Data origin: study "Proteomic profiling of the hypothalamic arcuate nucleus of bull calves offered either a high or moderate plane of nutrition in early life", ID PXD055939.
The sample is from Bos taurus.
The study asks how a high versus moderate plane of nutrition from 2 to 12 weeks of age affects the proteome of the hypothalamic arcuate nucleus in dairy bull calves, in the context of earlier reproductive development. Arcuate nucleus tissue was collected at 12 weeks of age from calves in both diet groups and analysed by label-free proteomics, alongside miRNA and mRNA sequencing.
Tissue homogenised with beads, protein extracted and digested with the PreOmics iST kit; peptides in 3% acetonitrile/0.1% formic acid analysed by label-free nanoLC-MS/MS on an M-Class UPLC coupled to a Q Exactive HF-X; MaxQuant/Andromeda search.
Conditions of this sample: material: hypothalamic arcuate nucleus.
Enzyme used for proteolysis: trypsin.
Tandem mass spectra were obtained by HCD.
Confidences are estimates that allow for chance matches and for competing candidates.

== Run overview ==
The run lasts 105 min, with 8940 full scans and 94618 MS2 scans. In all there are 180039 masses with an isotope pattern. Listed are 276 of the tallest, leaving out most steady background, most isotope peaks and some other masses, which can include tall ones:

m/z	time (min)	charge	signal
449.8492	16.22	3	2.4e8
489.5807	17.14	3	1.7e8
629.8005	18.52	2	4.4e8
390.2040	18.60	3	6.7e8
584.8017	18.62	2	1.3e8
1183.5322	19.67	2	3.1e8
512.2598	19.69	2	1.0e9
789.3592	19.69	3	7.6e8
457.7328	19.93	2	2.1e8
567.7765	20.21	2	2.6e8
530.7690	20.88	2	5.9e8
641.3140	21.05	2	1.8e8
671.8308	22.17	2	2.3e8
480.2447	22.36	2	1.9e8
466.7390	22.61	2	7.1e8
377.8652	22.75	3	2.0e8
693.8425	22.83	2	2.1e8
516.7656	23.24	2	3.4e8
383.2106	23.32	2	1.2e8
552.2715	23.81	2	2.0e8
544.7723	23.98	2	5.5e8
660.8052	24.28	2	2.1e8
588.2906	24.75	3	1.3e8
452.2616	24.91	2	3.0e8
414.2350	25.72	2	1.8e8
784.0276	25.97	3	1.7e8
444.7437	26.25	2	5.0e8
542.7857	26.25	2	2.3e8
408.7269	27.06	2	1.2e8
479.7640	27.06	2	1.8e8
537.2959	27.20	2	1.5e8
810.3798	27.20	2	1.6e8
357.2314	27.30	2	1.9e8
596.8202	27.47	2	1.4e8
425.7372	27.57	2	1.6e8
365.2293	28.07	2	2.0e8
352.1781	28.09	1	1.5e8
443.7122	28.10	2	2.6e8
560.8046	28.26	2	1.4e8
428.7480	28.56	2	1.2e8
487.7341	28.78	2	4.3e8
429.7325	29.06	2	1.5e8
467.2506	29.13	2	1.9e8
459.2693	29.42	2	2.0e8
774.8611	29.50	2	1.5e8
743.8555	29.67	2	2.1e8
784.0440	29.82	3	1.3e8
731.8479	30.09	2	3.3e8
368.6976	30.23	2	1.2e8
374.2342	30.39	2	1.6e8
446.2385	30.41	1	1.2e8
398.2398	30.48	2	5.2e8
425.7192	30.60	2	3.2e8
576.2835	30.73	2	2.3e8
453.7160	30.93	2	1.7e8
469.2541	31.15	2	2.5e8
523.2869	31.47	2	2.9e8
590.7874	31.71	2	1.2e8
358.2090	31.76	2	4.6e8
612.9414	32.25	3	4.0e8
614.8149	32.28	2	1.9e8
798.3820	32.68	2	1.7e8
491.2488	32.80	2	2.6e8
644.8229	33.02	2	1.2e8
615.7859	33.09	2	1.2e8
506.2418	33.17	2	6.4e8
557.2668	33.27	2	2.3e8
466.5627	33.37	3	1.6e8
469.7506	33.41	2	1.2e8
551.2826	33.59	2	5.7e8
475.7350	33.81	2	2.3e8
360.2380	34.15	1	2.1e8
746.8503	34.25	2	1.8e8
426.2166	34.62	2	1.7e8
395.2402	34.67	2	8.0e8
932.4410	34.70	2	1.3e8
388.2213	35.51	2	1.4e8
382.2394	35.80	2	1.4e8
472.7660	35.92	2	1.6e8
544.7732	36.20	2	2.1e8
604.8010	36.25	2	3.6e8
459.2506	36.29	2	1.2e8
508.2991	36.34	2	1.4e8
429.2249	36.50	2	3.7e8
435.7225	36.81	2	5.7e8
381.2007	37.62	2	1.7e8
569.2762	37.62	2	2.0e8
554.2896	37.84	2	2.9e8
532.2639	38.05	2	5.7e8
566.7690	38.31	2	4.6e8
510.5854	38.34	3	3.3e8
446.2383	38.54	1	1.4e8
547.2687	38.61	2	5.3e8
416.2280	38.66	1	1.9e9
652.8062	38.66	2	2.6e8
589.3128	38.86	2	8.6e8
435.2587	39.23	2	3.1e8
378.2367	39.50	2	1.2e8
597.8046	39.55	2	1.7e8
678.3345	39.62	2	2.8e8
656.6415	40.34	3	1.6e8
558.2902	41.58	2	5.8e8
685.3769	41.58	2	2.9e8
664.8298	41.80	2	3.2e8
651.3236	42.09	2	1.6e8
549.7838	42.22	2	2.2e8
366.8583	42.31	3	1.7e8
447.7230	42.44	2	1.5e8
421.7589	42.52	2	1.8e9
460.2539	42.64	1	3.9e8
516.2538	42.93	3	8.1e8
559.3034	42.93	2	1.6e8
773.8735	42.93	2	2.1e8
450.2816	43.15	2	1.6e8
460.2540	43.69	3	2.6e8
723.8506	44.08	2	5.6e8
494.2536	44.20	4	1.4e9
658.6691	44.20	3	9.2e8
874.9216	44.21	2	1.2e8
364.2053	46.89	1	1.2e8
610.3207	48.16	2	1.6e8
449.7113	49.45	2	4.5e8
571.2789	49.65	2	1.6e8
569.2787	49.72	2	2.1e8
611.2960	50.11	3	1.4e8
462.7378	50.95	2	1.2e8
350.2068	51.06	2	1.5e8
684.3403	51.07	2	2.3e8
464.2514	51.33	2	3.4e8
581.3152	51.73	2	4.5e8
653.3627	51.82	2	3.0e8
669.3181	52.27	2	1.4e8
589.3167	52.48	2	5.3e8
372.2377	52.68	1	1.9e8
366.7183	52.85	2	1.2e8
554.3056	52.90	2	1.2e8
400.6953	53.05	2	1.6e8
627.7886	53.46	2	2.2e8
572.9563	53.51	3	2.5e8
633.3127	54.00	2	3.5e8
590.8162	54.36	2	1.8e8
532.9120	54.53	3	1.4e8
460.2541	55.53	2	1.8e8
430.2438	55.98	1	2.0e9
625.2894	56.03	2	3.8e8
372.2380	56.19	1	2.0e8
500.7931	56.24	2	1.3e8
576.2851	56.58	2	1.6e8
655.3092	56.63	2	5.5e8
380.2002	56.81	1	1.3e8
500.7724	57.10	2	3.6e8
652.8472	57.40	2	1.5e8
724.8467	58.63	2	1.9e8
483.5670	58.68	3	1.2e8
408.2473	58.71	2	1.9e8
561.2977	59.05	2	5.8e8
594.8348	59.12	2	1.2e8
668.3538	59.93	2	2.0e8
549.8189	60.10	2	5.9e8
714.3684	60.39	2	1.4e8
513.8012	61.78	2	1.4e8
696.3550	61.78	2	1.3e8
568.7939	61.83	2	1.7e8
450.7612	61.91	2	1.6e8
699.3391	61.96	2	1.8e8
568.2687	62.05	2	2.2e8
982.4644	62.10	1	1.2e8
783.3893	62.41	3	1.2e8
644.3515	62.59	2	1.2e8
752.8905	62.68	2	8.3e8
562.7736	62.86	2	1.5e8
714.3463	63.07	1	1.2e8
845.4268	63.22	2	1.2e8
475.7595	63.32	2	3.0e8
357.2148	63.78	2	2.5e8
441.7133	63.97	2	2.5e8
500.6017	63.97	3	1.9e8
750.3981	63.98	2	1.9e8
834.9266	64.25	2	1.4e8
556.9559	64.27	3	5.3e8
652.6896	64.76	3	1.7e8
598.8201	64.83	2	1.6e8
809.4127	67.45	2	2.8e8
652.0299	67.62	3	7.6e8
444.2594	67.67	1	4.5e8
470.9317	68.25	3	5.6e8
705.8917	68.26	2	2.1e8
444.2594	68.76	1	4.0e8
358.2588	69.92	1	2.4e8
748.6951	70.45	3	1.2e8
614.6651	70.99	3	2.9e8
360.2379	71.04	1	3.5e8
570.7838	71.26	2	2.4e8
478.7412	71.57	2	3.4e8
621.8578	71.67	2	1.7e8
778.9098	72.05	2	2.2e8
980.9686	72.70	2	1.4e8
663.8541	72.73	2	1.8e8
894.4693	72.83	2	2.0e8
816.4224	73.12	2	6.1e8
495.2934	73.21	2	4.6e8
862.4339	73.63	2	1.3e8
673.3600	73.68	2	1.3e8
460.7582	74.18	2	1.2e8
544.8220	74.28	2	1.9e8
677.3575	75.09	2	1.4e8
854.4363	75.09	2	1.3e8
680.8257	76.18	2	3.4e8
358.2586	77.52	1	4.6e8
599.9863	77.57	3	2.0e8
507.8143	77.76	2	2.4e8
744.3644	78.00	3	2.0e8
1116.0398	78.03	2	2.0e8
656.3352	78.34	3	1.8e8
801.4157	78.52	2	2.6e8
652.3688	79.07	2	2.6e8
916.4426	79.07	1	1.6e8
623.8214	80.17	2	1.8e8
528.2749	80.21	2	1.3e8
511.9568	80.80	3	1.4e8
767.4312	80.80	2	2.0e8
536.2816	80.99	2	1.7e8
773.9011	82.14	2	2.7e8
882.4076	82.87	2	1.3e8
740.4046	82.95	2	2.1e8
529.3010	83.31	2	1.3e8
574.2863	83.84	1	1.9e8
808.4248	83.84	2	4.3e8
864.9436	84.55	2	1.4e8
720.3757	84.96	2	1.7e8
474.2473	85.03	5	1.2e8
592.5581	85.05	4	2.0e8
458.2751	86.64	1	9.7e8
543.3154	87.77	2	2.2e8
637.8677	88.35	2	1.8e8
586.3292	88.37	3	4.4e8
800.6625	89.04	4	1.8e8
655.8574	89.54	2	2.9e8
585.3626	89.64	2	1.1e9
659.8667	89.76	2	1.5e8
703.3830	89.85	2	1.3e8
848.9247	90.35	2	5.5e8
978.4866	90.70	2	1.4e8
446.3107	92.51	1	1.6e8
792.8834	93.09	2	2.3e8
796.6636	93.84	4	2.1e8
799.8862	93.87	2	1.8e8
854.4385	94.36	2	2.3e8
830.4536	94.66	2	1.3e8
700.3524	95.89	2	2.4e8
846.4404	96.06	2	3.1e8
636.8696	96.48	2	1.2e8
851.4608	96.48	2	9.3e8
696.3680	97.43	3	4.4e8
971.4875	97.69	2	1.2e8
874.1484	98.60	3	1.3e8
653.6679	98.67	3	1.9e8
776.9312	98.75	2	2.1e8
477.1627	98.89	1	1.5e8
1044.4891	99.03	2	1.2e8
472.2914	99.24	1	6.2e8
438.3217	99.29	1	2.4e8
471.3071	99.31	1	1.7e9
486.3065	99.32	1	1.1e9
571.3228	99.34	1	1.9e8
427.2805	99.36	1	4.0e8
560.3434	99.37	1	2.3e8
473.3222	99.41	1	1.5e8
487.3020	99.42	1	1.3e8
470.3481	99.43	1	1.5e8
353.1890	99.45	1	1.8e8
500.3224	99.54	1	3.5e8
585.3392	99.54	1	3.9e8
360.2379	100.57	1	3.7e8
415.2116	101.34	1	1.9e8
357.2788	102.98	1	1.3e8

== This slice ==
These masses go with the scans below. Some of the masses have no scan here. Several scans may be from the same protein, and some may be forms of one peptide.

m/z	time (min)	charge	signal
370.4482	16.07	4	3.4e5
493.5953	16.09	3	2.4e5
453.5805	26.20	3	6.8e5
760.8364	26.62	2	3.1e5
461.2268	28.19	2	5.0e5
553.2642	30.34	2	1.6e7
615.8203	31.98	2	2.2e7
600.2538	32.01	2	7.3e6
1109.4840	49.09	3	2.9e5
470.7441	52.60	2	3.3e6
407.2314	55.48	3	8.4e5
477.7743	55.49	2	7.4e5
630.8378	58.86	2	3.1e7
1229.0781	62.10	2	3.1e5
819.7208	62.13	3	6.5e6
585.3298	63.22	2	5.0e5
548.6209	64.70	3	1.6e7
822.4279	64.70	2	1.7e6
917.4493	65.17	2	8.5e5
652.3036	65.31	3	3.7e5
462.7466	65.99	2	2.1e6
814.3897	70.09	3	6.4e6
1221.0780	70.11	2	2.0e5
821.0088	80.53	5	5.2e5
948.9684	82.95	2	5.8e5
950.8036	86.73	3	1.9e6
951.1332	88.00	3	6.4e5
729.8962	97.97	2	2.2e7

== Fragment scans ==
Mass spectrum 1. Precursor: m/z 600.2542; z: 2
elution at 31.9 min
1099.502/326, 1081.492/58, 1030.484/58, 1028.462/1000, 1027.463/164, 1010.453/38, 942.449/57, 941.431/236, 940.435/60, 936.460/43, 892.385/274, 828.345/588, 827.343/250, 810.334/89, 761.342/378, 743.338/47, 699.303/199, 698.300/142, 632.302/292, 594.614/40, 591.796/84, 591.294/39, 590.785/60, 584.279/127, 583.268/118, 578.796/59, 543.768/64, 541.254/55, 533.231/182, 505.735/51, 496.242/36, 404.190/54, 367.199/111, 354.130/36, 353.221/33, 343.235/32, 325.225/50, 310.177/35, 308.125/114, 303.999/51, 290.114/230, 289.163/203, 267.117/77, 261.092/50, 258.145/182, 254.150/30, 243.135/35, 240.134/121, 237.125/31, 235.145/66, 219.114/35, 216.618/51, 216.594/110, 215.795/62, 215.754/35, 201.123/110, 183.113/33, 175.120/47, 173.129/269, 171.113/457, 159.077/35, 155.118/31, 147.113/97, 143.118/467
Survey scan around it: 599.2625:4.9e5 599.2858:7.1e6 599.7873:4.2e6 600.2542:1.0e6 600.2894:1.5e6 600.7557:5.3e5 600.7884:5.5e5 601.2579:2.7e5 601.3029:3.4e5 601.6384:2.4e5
Peptide call: GSYMEVEDNR [99%]
From: Aquaporin-4 (AQP4, O77750)
Interpreted peaks: y1 = 175.120; y2 = 289.163; b3-18 = 290.114; b3 = 308.125; y3 = 404.190; y4 = 533.231; y5 = 632.302; y6-18 = 743.338; y6 = 761.342; y7 = 892.385
Likely co-fragmented peptide: VASLEDSEGYK (2+, m/z 599.29): y1 = 147.113; b2 = 171.113; b3 = 258.145; y2 = 310.177; y3 = 367.199; y4 = 496.242; y6 = 698.300; y7 = 827.343; y9 = 1027.463

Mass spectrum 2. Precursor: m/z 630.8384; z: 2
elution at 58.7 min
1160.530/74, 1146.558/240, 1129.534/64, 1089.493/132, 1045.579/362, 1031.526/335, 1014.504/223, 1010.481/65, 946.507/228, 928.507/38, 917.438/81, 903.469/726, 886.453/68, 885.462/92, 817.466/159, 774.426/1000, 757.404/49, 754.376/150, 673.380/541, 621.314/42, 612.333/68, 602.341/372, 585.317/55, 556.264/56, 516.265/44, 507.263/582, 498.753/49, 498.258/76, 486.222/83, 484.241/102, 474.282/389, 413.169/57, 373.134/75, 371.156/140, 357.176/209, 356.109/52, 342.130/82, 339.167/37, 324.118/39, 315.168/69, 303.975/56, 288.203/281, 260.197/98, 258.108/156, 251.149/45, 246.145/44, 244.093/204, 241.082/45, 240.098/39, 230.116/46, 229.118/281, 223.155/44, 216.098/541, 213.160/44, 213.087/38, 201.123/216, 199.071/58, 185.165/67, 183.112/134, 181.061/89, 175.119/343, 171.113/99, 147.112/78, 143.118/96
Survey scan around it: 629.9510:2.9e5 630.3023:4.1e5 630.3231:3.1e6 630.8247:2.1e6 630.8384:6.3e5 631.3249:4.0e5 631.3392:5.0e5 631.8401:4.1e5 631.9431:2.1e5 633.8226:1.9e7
Peptide call: SQVETDDLILK [99%]
From: Aquaporin-4 (AQP4, O77750)
Interpreted peaks: y1 = 147.112; b2-17 = 199.071; b2 = 216.098; y2 = 260.197; b3 = 315.168; y7 = 817.466; y8-18 = 928.507; y8 = 946.507; y9 = 1045.579

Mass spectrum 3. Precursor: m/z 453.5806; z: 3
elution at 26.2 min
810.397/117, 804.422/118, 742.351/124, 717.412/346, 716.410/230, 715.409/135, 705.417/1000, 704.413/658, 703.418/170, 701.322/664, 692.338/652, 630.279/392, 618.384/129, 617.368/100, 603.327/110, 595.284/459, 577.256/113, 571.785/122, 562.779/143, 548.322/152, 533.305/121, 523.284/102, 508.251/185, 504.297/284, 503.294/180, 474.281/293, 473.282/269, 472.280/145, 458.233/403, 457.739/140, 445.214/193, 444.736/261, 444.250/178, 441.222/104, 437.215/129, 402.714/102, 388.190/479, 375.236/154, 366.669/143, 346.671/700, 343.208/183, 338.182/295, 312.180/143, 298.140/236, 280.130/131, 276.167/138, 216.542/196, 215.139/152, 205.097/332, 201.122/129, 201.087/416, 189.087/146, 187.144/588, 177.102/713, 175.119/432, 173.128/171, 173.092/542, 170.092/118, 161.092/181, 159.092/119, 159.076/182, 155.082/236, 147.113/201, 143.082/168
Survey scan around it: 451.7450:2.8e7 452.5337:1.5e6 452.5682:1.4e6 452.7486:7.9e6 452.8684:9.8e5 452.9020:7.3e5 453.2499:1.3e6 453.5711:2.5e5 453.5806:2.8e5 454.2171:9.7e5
Peptide call: EALLQASQDQKK [90%]
From: Moesin (MSN, Q2HJ49)
Interpreted peaks: y1 = 147.113; a2 = 173.092; b2 = 201.087; y7^2 = 402.714; y8-18^2 = 457.739; y8-17^2 = 458.233; y9^2 = 523.284; y7 = 804.422

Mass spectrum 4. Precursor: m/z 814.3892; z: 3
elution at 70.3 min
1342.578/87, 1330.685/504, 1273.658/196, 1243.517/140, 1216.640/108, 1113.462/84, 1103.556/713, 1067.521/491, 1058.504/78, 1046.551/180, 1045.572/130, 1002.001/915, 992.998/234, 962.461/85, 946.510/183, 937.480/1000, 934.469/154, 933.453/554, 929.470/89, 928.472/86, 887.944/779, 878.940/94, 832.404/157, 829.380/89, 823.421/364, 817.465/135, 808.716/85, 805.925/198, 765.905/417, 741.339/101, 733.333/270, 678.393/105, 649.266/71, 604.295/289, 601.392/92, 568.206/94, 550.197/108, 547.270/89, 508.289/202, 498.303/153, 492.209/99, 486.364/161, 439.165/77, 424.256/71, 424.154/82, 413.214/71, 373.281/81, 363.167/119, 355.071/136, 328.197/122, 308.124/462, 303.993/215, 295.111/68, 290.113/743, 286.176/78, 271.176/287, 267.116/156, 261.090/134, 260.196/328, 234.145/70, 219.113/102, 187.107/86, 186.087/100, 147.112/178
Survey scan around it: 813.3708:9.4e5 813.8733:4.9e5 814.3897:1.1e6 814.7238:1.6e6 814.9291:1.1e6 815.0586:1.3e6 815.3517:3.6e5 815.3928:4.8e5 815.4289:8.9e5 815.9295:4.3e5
Relative to scan 2, this peptide measures about 1180.48 Da heavier. Recurring here: that scan's y1, y2, y7, y8 and y9.
Peptide call: GSYMEVEDNRSQVETDDLILK [99%]
From: Aquaporin-4 (AQP4, O77750)
Interpreted peaks: y1 = 147.112; y2 = 260.196; ME internal = 261.090; YM-28 internal = 267.116; b3-18 = 290.113; YM internal = 295.111; b3 = 308.124; y3 = 373.281; YME internal = 424.154; b4 = 439.165; y4 = 486.364; b5-18 = 550.197; b5 = 568.206; y5 = 601.392; b6-18 = 649.266; y13^2 = 765.905; precursor-17^3 = 808.716; y7 = 817.465; y14^2 = 823.421; y15-18^2 = 878.940; y15^2 = 887.944; y16-18^2 = 928.472; y16^2 = 937.480; y8 = 946.510; y17-18^2 = 992.998; y17^2 = 1002.001; y9 = 1045.572; y18-18^2 = 1058.504; y18^2 = 1067.521

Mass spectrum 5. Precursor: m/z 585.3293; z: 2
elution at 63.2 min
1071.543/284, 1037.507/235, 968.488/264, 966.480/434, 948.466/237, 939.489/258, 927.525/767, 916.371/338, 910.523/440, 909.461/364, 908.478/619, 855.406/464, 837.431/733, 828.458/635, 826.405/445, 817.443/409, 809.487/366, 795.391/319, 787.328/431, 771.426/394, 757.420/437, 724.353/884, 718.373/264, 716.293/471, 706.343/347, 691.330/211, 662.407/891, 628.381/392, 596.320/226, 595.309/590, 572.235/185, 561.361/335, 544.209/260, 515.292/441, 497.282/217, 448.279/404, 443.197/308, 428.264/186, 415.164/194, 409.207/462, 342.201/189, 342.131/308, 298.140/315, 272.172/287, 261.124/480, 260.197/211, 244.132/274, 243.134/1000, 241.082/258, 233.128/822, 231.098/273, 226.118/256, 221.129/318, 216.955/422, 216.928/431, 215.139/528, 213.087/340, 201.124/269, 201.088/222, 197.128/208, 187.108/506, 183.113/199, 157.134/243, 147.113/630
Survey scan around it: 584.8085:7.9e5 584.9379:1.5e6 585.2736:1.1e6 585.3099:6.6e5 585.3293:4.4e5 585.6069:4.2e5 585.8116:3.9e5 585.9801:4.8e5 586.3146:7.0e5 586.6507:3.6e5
Peptide call: LEVAELSGVPR [99%]
From: Plakophilin-2 (PKP2, A4IF71)
Interpreted peaks: a2 = 215.139; b2 = 243.134; y2 = 272.172; b3 = 342.201; y4 = 428.264; y5-18 = 497.282; y5 = 515.292; y6 = 628.381; y7 = 757.420; y8 = 828.458; y9 = 927.525
Likely co-fragmented peptide: EETFTLSTIK (2+, m/z 584.81): y1 = 147.113; y2 = 260.197; y4 = 448.279; y5 = 561.361; y6 = 662.407; y8 = 910.523

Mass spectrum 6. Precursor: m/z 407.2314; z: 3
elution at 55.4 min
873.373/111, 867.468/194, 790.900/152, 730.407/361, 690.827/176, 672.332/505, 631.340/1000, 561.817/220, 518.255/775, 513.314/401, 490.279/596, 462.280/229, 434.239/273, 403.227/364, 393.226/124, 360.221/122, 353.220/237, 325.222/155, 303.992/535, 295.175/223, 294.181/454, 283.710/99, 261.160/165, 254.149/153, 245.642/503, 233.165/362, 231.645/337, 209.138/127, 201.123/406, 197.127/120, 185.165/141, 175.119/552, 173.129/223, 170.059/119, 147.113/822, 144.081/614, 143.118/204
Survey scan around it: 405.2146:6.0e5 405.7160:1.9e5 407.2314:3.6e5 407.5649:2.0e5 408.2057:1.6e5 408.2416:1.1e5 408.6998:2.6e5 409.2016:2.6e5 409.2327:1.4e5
Peptide call: PGVVHVIDIDR [99%]
From: Aquaporin-4 (AQP4, O77750)
Interpreted peaks: y1 = 175.119; b5^2 = 245.642; b3 = 254.149; b6^2 = 295.175; a4 = 325.222; b4 = 353.220; GVVH internal = 393.226; y3 = 403.227; y7^2 = 434.239; a5 = 462.280; b5 = 490.279; y4 = 518.255; y10^2 = 561.817; y5 = 631.340; y6 = 730.407; y7 = 867.468

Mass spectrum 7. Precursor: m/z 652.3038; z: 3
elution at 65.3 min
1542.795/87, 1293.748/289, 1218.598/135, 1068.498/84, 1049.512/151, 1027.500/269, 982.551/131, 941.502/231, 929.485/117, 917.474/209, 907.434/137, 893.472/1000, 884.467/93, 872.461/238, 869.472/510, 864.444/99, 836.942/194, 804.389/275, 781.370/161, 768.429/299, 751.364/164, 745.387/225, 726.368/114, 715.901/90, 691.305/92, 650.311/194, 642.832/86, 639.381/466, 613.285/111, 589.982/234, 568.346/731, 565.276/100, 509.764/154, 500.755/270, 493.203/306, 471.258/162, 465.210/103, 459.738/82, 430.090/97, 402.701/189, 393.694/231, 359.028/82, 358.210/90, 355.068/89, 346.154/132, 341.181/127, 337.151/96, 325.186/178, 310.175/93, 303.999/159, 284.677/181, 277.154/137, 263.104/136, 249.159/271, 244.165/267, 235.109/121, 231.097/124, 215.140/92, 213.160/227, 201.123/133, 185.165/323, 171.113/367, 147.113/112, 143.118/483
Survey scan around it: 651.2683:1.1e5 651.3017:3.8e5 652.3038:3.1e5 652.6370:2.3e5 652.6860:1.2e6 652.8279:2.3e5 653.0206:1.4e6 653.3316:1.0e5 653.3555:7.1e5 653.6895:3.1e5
Peptide call: KEEPELADDFDVEQYK [90%]
From: Large ribosomal subunit protein mL55 (MRPL55, P0C2B8)
Interpreted peaks: y1 = 147.113; y2 = 310.175; b5 = 613.285; b6 = 726.368; y6 = 781.370
Likely co-fragmented peptide: VAPEEHPTLLTEAPLNPK (3+, m/z 652.69): b2 = 171.113; y2 = 244.165; y3 = 358.210; y5 = 568.346; y6 = 639.381; y7 = 768.429; y8 = 869.472; y9 = 982.551; y12 = 1293.748

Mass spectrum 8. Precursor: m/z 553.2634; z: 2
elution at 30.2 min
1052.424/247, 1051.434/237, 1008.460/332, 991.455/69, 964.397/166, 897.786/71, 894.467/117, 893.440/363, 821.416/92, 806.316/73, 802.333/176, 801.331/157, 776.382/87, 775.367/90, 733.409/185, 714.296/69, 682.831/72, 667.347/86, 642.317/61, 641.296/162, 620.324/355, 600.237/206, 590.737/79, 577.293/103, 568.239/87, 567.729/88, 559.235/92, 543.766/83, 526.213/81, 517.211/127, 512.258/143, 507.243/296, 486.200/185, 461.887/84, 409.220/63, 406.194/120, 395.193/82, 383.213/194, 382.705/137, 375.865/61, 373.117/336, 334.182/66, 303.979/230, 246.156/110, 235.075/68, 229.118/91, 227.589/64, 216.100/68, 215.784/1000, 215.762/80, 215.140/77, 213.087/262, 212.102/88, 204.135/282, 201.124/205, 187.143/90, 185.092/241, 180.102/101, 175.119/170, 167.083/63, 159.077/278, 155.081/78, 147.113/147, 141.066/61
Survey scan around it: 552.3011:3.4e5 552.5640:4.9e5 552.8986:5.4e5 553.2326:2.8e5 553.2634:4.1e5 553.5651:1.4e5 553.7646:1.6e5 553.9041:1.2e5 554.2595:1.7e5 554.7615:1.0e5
Peptide call: PDC(cam)IITSDGK [99%]
From: Fatty acid-binding protein 5 (FABP5, P55052)
Interpreted peaks: y1 = 147.113; a2 = 185.092; y2 = 204.135; b2 = 213.087; b3 = 373.117; y4 = 406.194; b4 = 486.200; y5 = 507.243; y6 = 620.324; y7 = 733.409; y8 = 893.440; y9-17 = 991.455; y9 = 1008.460

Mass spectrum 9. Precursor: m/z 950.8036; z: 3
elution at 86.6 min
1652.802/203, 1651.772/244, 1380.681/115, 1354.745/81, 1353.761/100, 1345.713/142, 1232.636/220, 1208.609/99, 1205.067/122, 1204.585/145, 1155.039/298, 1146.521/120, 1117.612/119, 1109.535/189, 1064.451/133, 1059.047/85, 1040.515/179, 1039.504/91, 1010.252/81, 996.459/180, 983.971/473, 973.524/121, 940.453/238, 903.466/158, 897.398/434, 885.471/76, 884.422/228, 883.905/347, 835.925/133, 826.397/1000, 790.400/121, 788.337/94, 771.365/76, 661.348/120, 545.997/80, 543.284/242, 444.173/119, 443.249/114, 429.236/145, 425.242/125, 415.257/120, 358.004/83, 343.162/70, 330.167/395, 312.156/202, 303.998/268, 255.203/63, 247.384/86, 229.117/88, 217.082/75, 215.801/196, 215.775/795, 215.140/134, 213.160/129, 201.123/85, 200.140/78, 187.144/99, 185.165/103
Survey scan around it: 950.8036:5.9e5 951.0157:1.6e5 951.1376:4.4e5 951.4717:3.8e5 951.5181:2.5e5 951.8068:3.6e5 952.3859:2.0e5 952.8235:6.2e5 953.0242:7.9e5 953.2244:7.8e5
Peptide call: LDTLVDNLSIDPSSGDVLVGC(cam)HPNGQK [99%]
From: Serum paraoxonase/arylesterase 2 (PON2, Q58DS7)
Interpreted peaks: LV-28 internal = 185.165; TL-28 internal = 187.144; a2 = 201.123; LV internal = 213.160; TL internal = 215.140; DT internal = 217.082; b2 = 229.117; b3-18 = 312.156; b3 = 330.167; DNL internal = 343.162; a4 = 415.257; b4-18 = 425.242; DTLV internal = 429.236; b4 = 443.249; PSSGD internal = 444.173; y5 = 543.284; y16^2 = 826.397; y17^2 = 883.905; y8 = 897.398; y18^2 = 940.453; y19^2 = 983.971; y9 = 996.459; y20^2 = 1040.515; y10 = 1109.535; y22-17^2 = 1146.521; y22^2 = 1155.039; y23^2 = 1204.585; y11 = 1208.609; y13 = 1380.681; y16 = 1651.772

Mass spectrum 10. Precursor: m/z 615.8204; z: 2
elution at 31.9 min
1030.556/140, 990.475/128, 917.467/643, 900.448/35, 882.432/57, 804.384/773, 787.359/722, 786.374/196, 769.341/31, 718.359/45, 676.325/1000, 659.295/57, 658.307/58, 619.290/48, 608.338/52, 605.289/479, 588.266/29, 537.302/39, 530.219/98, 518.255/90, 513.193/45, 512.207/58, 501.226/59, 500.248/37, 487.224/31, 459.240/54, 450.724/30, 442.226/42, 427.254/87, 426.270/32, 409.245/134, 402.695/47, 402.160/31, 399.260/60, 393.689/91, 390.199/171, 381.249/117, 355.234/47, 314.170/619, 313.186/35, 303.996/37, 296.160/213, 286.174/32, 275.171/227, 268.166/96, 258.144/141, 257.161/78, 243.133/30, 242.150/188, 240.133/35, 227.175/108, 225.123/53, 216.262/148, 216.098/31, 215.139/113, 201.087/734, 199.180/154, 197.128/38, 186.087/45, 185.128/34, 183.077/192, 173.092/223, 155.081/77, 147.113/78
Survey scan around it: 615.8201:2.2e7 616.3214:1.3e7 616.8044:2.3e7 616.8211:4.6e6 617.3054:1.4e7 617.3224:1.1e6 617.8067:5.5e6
Against scan 3, the neutral mass is about 128.09 Da lighter. Recurring here: scan 3's b2 and y1. Shifted by that mass, divided by the ion's charge: scan 3's y7 to 676.325 (y6 here), y9^2 to 459.240 (y8^2 here).
Peptide call: EALLQASQDQK [99%]
From: Moesin (MSN, Q2HJ49)
Interpreted peaks: y1 = 147.113; a2 = 173.092; b2-18 = 183.077; AL internal = 185.128; LL-28 internal = 199.180; b2 = 201.087; SQ internal = 216.098; LL internal = 227.175; LQ internal = 242.150; y2-18 = 257.161; y2-17 = 258.144; y2 = 275.171; a3 = 286.174; b3-18 = 296.160; LQA internal = 313.186; b3 = 314.170; LLQ internal = 355.234; y3 = 390.199; y7-18^2 = 393.689; a4 = 399.260; ASQD internal = 402.160; y7^2 = 402.695; b4-18 = 409.245; ALLQ internal = 426.270; b4 = 427.254; y8-17^2 = 450.724; y8^2 = 459.240; y4-18 = 500.248; y4-17 = 501.226; y4 = 518.255; b5-18 = 537.302; y5-17 = 588.266; y5 = 605.289; b6-18 = 608.338; y6-17 = 659.295; y6 = 676.325; y7-18 = 786.374; y7-17 = 787.359; y7 = 804.384; y8-17 = 900.448; y8 = 917.467; y9 = 1030.556

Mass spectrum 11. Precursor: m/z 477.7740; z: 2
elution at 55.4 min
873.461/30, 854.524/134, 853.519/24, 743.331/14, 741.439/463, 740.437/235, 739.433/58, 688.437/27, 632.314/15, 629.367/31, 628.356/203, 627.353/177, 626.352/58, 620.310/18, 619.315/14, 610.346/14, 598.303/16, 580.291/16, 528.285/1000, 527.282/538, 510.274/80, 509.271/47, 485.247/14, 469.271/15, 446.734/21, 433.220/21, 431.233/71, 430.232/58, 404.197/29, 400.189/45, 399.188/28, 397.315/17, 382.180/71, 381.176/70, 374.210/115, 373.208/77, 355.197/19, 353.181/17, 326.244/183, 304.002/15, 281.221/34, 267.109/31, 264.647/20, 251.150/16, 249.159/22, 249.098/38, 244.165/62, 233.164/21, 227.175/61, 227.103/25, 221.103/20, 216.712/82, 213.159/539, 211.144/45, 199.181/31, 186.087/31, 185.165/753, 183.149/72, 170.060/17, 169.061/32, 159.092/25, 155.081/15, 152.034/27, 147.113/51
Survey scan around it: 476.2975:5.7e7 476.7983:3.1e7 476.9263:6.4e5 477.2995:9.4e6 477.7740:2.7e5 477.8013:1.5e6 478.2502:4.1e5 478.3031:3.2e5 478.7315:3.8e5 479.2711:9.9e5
Peptide call: EHLAFLPK [90%]
From: COMM domain containing 2 (COMMD2, A0AAA9TLK0)
Interpreted peaks: y1 = 147.113; y2 = 244.165; b2-18 = 249.098; b2 = 267.109; b4-18 = 433.220; b5-18 = 580.291; b5 = 598.303; y6 = 688.437
Likely co-fragmented peptide: VLLVPGPEK (2+, m/z 476.30): b2 = 213.159; b3 = 326.244; y3 = 373.208; y4 = 430.232; y5 = 527.282; y6 = 626.352; y7 = 739.433

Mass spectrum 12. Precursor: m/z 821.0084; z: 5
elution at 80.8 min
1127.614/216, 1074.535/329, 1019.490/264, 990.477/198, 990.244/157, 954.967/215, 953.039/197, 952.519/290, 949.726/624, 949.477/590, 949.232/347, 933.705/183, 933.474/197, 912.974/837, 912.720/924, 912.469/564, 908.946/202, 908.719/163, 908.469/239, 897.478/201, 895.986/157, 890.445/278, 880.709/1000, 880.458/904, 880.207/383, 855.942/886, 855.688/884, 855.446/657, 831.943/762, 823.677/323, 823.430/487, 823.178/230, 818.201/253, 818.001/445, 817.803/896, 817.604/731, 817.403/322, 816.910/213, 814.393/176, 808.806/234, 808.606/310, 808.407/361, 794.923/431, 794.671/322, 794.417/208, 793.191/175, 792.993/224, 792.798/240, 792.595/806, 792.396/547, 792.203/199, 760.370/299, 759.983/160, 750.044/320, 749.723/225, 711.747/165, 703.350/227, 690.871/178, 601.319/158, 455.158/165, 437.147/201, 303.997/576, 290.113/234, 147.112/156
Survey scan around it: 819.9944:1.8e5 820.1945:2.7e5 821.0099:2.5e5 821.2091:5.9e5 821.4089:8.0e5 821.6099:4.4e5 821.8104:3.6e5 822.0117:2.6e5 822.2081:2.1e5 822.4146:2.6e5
Peptide call: GSYM(ox)EVEDNRSQVETDDLILKPGVVHVIDIDRGEEK [60%]
From: Aquaporin-4 (AQP4, O77750), if the peptide is right
Interpreted peaks: y1 = 147.112; b3-18 = 290.113; b4-18 = 437.147; b4 = 455.158; precursor-18^5 = 817.403; precursor-17^5 = 817.604; precursor-17^5 M+1 = 817.803; precursor-17^5 M+2 = 818.001; precursor-17^5 M+3 = 818.201; y15-17^2 = 823.430; y15^2 = 831.943; y16^2 = 895.986; y17^2 = 952.519; y9 = 1074.535

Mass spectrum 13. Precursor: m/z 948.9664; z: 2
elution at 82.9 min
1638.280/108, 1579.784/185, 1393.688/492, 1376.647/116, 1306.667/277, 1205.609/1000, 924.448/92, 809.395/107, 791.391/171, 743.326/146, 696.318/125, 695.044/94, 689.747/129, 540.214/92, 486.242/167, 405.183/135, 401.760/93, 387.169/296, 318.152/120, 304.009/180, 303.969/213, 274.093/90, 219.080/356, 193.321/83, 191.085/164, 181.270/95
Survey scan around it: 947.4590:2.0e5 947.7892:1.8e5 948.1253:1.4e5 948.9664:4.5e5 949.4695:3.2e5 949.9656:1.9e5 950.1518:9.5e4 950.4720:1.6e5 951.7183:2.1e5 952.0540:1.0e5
Peptide call: SMVSVSTPIADIYEQEK [99%]
From: Microtubule-associated protein 1 light chain 3 alpha (MAP1LC3A, Q2HJ23)
Interpreted peaks: a2 = 191.085; b2 = 219.080; b3 = 318.152; b4-18 = 387.169; b4 = 405.183; b5-18 = 486.242; y5 = 696.318; y6-18 = 791.391; y6 = 809.395; y7 = 924.448; y10 = 1205.609; y11 = 1306.667; y12-17 = 1376.647; y12 = 1393.688; y14 = 1579.784

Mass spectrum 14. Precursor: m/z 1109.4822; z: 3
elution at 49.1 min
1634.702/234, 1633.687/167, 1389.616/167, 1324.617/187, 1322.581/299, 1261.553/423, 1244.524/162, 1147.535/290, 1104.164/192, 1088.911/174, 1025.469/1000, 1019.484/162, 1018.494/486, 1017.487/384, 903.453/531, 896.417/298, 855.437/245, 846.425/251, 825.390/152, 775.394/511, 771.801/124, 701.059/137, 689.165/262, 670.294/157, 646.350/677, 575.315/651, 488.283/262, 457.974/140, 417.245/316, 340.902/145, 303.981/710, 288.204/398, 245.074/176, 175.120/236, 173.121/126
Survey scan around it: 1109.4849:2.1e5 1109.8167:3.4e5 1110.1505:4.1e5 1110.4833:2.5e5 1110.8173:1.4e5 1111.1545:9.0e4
Peptide call: TAMSTPHVAEPAENEQDEQDENGAEASAELR [99%]
From: Moesin (MSN, Q2HJ49)
Interpreted peaks: y1 = 175.120; DE internal = 245.074; y2 = 288.204; y3 = 417.245; y4 = 488.283; y5 = 575.315; y6 = 646.350; y7 = 775.394; b8 = 825.390; y8 = 846.425; b9 = 896.417; y9 = 903.453; y10 = 1017.487; y10 M+1 = 1018.494; b10 = 1025.469; y12-17 = 1244.524; y12 = 1261.553; b13 = 1322.581; y13 = 1389.616; y15 = 1633.687; y15 M+1 = 1634.702

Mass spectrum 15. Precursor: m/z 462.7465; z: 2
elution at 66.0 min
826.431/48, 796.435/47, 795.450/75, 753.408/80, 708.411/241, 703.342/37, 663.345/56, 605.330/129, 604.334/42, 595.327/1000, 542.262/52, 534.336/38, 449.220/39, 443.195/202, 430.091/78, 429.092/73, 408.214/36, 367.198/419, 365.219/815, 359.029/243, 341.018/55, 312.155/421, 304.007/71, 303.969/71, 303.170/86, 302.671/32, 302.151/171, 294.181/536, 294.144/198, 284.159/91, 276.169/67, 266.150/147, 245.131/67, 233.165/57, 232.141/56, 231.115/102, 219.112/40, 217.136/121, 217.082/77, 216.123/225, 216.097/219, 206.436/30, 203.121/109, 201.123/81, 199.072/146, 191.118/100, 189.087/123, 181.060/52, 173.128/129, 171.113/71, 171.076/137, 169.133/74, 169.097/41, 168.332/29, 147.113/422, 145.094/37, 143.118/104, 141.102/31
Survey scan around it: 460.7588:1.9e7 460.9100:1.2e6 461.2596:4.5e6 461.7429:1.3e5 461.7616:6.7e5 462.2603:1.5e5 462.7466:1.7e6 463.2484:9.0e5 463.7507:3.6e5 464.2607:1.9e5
Peptide call: ESIMVAFK [99%]
From: Aquaporin-4 (AQP4, O77750)
Interpreted peaks: VA-28 internal = 143.118; y1 = 147.113; VA internal = 171.113; SI-28 internal = 173.128; a2 = 189.087; AF-28 internal = 191.118; b2-18 = 199.072; SI internal = 201.123; MV-28 internal = 203.121; b2 = 217.082; IM-28 internal = 217.136; AF internal = 219.112; MV internal = 231.115; IM internal = 245.131; y2-18 = 276.169; y2 = 294.181; MVA internal = 302.151; b3-18 = 312.155; y3 = 365.219; b4-18 = 443.195; MVAF internal = 449.220; b5-18 = 542.262; y5 = 595.327; y6 = 708.411; y7 = 795.450

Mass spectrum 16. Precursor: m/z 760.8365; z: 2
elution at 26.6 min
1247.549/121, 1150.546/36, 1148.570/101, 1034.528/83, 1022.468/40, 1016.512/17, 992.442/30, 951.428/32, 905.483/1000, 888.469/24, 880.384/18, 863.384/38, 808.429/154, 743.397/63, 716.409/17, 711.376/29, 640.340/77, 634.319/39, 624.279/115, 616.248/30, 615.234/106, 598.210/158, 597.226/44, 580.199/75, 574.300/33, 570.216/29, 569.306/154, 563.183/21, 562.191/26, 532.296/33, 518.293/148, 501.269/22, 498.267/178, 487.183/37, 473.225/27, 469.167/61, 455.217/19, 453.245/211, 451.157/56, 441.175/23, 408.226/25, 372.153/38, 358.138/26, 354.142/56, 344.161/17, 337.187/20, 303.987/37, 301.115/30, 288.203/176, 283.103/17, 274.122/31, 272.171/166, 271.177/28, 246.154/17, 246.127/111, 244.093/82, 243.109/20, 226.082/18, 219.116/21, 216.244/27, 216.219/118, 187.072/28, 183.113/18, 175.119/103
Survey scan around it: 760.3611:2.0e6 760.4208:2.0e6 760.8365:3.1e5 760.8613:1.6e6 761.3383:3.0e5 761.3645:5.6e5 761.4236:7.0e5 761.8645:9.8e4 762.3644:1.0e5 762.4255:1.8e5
Peptide call: C(cam)LPSAEAQSEDSAR [90%]
From: WW domain-containing oxidoreductase (WWOX, Q0P5N4)
Interpreted peaks: y1 = 175.119; a2 = 246.127; y2 = 246.154; b2 = 274.122; y12^2 = 624.279; y8 = 863.384; y12 = 1247.549
Likely co-fragmented peptide: GAGGENEPPAAAPEPR (2+, m/z 760.36): b4 = 243.109; y2 = 272.171; b5 = 372.153; y4 = 498.267; y5 = 569.306; b7 = 615.234; y6 = 640.340; y7 = 711.376; y8 = 808.429; b10 = 880.384; y9 = 905.483; y10 = 1034.528; y11 = 1148.570

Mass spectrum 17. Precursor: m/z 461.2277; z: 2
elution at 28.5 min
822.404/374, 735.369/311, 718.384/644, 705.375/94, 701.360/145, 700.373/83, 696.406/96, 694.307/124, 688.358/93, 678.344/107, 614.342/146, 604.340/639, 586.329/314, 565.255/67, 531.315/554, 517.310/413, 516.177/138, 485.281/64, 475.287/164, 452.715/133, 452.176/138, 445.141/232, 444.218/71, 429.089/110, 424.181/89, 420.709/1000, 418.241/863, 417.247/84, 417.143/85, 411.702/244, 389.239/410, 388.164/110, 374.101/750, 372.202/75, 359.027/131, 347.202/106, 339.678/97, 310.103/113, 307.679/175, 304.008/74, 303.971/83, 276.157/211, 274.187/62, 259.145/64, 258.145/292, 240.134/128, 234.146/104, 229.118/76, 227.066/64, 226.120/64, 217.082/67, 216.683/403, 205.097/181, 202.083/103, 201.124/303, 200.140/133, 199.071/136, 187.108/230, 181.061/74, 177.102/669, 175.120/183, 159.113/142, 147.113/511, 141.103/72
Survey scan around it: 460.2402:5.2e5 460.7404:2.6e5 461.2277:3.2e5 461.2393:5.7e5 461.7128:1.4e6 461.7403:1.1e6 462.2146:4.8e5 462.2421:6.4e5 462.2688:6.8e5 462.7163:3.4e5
Peptide call: unknown
Part of the spectrum fits: GFNSVATAR (2+, m/z 461.74): y1 = 175.120; b2 = 205.097; y3 = 347.202; y4 = 418.241; y5 = 517.310; y6 = 604.340; y7 = 718.384

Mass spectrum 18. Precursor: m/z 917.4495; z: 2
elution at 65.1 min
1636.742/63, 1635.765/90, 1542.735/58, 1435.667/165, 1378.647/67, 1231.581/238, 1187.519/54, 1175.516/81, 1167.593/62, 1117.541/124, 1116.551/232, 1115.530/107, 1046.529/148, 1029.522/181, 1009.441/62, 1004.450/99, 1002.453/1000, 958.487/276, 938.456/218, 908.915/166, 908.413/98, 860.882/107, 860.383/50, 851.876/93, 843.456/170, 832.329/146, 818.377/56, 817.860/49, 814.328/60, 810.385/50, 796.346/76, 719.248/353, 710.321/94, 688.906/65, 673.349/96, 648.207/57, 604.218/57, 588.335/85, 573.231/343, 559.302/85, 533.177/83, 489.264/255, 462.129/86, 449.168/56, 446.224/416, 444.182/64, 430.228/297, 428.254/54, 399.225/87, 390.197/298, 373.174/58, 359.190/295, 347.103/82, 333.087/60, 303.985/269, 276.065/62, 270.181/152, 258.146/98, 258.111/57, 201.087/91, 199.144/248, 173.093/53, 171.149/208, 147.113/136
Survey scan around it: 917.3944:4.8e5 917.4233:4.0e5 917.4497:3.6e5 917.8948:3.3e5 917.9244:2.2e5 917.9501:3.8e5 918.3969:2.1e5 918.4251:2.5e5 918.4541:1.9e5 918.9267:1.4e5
Peptide call: VVAEGFDSAN(deam)GINISPDK [99%]
From: Serum paraoxonase/arylesterase 2 (PON2, Q58DS7)
Interpreted peaks: y1 = 147.113; a2 = 171.149; b2 = 199.144; b3 = 270.181; y3 = 359.190; b4 = 399.225; y4 = 446.224; EGFD internal = 449.168; y5 = 559.302; y6 = 673.349; y16^2 = 818.377; y8 = 843.456; y9 = 958.487; y10 = 1029.522; y11 = 1116.551; y12 = 1231.581; y13 = 1378.647; y14 = 1435.667; y16 = 1635.765

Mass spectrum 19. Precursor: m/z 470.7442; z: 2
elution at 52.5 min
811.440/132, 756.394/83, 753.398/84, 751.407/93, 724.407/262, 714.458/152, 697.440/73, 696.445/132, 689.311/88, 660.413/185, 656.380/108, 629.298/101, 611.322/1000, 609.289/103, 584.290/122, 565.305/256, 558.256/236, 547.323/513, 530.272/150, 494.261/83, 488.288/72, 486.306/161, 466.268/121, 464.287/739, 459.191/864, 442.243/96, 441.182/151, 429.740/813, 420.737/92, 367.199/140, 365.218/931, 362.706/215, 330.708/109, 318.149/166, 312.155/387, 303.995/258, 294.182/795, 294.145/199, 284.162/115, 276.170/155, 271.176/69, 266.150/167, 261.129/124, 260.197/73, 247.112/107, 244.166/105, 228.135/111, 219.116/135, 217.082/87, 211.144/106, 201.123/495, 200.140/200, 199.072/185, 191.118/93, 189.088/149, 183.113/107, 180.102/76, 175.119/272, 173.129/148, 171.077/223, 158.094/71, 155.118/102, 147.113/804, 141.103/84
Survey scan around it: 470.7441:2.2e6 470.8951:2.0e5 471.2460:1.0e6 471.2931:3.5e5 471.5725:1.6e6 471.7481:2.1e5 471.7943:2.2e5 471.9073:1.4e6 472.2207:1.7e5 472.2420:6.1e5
Relative to scan 15, the neutral mass is about 16.00 Da heavier. The peaks in common include that scan's b2, y1, y2 and y3. Shifted by that mass: that scan's y5 to 611.322, y6 to 724.407, y7 to 811.440.
Peptide call: ESIM(ox)VAFK [99%]
From: Aquaporin-4 (AQP4, O77750)
Interpreted peaks: y1 = 147.113; SI-28 internal = 173.129; SI-18 internal = 183.113; a2 = 189.088; b2-18 = 199.072; SI internal = 201.123; b2 = 217.082; M(ox)V-28 internal = 219.116; M(ox)V internal = 247.112; IM(ox) internal = 261.129; y2-18 = 276.170; y2 = 294.182; b3-18 = 312.155; M(ox)VA internal = 318.149; y6-64^2 = 330.708; y6^2 = 362.706; y3 = 365.218; b4-18 = 459.191; y4 = 464.287; y5-64 = 547.323; b5-18 = 558.256; y5 = 611.322; b6-18 = 629.298; y6-64 = 660.413; y6 = 724.407; y7 = 811.440

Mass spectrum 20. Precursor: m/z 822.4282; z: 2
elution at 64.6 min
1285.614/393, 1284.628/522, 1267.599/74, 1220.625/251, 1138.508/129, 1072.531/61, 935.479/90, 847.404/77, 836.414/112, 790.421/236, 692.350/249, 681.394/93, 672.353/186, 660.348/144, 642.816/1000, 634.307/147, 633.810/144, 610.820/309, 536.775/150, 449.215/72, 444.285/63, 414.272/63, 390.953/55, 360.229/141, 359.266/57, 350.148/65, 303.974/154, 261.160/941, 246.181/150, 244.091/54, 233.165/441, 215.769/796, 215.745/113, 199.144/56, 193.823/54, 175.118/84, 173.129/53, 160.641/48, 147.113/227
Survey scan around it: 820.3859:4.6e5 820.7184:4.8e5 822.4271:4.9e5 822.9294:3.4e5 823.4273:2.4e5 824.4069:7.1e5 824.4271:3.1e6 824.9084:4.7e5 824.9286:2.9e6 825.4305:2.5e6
Peptide call: FLVPDHVNM(ox)SELVK [99%]
From: Microtubule-associated protein 1 light chain 3 alpha (MAP1LC3A, Q2HJ23)
Interpreted peaks: y1 = 147.113; a2 = 233.165; y2 = 246.181; b2 = 261.160; PDH internal = 350.148; y3 = 359.266; b3 = 360.229; VPDH internal = 449.215; y9^2 = 536.775; y11-64^2 = 610.820; y11-18^2 = 633.810; y11-17^2 = 634.307; y11^2 = 642.816; y12-64^2 = 660.348; y12^2 = 692.350; b7-18 = 790.421; y7 = 836.414; y8 = 935.479; y9 = 1072.531; y11-64 = 1220.625; y11 = 1284.628

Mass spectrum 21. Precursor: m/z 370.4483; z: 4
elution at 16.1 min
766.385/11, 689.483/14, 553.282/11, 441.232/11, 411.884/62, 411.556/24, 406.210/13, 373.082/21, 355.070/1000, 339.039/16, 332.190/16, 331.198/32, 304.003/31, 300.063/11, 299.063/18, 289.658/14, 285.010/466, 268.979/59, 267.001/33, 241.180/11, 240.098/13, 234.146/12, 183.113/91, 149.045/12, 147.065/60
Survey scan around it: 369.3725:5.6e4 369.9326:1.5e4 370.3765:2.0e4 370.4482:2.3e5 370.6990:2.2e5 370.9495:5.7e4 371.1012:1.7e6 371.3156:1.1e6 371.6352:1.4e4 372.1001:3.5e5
Peptide call: EVQQIREQHPSK [90%]
From: Microtubule-associated protein 1 light chain 3 alpha (MAP1LC3A, Q2HJ23)
Interpreted peaks: y2 = 234.146; y5-18^2 = 289.658; y3 = 331.198; y8^3 = 332.190; y7^2 = 441.232; y9-17^2 = 553.282

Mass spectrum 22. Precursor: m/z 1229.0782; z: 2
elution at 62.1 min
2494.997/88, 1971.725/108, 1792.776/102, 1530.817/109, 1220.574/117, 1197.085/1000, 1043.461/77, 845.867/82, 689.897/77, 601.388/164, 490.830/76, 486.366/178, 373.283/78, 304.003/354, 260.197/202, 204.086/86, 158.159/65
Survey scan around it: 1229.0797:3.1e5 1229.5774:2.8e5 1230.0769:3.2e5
Against scan 4, this peptide measures about 16.00 Da heavier. Shared peaks include scan 4's y2, y3, y4 and y5.
Peptide call: GSYM(ox)EVEDNRSQVETDDLILK [90%]
From: Aquaporin-4 (AQP4, O77750)
Interpreted peaks: y2 = 260.197; y3 = 373.283; y4 = 486.366; y5 = 601.388; precursor-64^2 = 1197.085; precursor-17^2 = 1220.574; y13 = 1530.817; b16-64 = 1792.776

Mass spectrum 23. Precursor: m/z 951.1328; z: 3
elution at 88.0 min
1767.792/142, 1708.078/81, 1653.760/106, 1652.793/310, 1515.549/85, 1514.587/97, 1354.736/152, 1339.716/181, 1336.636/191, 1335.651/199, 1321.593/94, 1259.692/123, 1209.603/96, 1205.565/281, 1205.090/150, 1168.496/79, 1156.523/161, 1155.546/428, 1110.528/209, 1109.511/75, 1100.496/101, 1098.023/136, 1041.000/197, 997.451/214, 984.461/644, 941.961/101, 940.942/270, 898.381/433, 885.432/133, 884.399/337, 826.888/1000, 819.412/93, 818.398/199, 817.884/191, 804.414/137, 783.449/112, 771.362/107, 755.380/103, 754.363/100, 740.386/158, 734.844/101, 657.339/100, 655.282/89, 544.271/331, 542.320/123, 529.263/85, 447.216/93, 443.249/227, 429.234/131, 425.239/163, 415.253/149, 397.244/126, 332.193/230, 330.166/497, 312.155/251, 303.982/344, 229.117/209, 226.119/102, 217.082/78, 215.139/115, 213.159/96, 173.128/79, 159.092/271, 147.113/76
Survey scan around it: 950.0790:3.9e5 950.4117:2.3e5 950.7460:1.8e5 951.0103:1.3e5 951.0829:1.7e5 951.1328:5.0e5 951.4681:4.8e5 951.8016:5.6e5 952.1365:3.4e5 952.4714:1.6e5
Relative to scan 9, the neutral mass is about 0.99 Da heavier. The peaks in common include that scan's b2, b3 and b4. Moved by the same mass: scan 9's y5 to 544.271, y8 to 898.381, y9 to 997.451, y10 to 1110.528, y11 to 1209.603.
Peptide call: LDTLVDNLSIDPSSGDVLVGC(cam)HPN(deam)GQK [98%]
From: Serum paraoxonase/arylesterase 2 (PON2, Q58DS7)
Interpreted peaks: y1 = 147.113; LV internal = 213.159; TL internal = 215.139; DT internal = 217.082; b2 = 229.117; b3-18 = 312.155; b3 = 330.166; y3 = 332.193; a4 = 415.253; b4-18 = 425.239; DTLV internal = 429.234; b4 = 443.249; y4 = 447.216; b5 = 542.320; y5 = 544.271; b6 = 657.339; y14^2 = 734.844; b7-17 = 754.363; y16-18^2 = 817.884; y16^2 = 826.888; y17^2 = 884.399; y8 = 898.381; y18^2 = 940.942; y19^2 = 984.461; y9 = 997.451; y20^2 = 1041.000; y21^2 = 1098.023; y10 = 1110.528; y22^2 = 1155.546; y11 = 1209.603; y17 = 1767.792

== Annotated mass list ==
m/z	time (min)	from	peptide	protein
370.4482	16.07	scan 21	EVQQIREQHPSK	MAP1LC3A
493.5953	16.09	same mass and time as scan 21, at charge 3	EVQQIREQHPSK	MAP1LC3A
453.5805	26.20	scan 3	EALLQASQDQKK	MSN
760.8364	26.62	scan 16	C(cam)LPSAEAQSEDSAR	WWOX
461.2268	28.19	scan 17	unlabelled	-
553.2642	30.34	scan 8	PDC(cam)IITSDGK	FABP5
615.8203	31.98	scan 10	EALLQASQDQK	MSN
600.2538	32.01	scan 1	GSYMEVEDNR	AQP4
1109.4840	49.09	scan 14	TAMSTPHVAEPAENEQDEQDENGAEASAELR	MSN
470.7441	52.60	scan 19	ESIM(ox)VAFK	AQP4
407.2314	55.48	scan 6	PGVVHVIDIDR	AQP4
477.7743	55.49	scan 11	EHLAFLPK	COMMD2
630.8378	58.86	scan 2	SQVETDDLILK	AQP4
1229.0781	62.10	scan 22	GSYM(ox)EVEDNRSQVETDDLILK	AQP4
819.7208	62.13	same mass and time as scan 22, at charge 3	GSYM(ox)EVEDNRSQVETDDLILK	AQP4
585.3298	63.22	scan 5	LEVAELSGVPR	PKP2
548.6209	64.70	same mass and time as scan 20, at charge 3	FLVPDHVNM(ox)SELVK	MAP1LC3A
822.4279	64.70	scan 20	FLVPDHVNM(ox)SELVK	MAP1LC3A
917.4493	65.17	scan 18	VVAEGFDSAN(deam)GINISPDK	PON2
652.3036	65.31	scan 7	KEEPELADDFDVEQYK	MRPL55
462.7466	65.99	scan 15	ESIMVAFK	AQP4
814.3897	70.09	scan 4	GSYMEVEDNRSQVETDDLILK	AQP4
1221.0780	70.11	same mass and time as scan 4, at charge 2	GSYMEVEDNRSQVETDDLILK	AQP4
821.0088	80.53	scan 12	GSYM(ox)EVEDNRSQVETDDLILKPGVVHVIDIDRGEEK (uncertain)	AQP4, if the peptide is right
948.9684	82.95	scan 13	SMVSVSTPIADIYEQEK	MAP1LC3A
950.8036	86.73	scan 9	LDTLVDNLSIDPSSGDVLVGC(cam)HPNGQK	PON2
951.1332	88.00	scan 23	LDTLVDNLSIDPSSGDVLVGC(cam)HPN(deam)GQK	PON2
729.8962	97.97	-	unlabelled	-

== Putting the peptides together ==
- Scans 1, 2, 4, 6, 15, 19 and 22: 5 peptides of Aquaporin-4 (AQP4, O77750). These scans cover residues 20-27 and 275-306 of its 323 residues. Scan 12 may belong here too.
- Scans 3, 10 and 14: 3 peptides of Moesin (MSN, Q2HJ49). These scans cover residues 401-412 and 465-495 of its 577 residues.
- Scans 9, 18 and 23: 2 peptides of Serum paraoxonase/arylesterase 2 (PON2, Q58DS7). These scans cover residues 214-231 and 263-289 of its 354 residues.
- Scans 13, 20 and 21: 3 peptides of Microtubule-associated protein 1 light chain 3 alpha (MAP1LC3A, Q2HJ23). These scans cover residues 19-30, 52-65 and 87-103 of its 121 residues.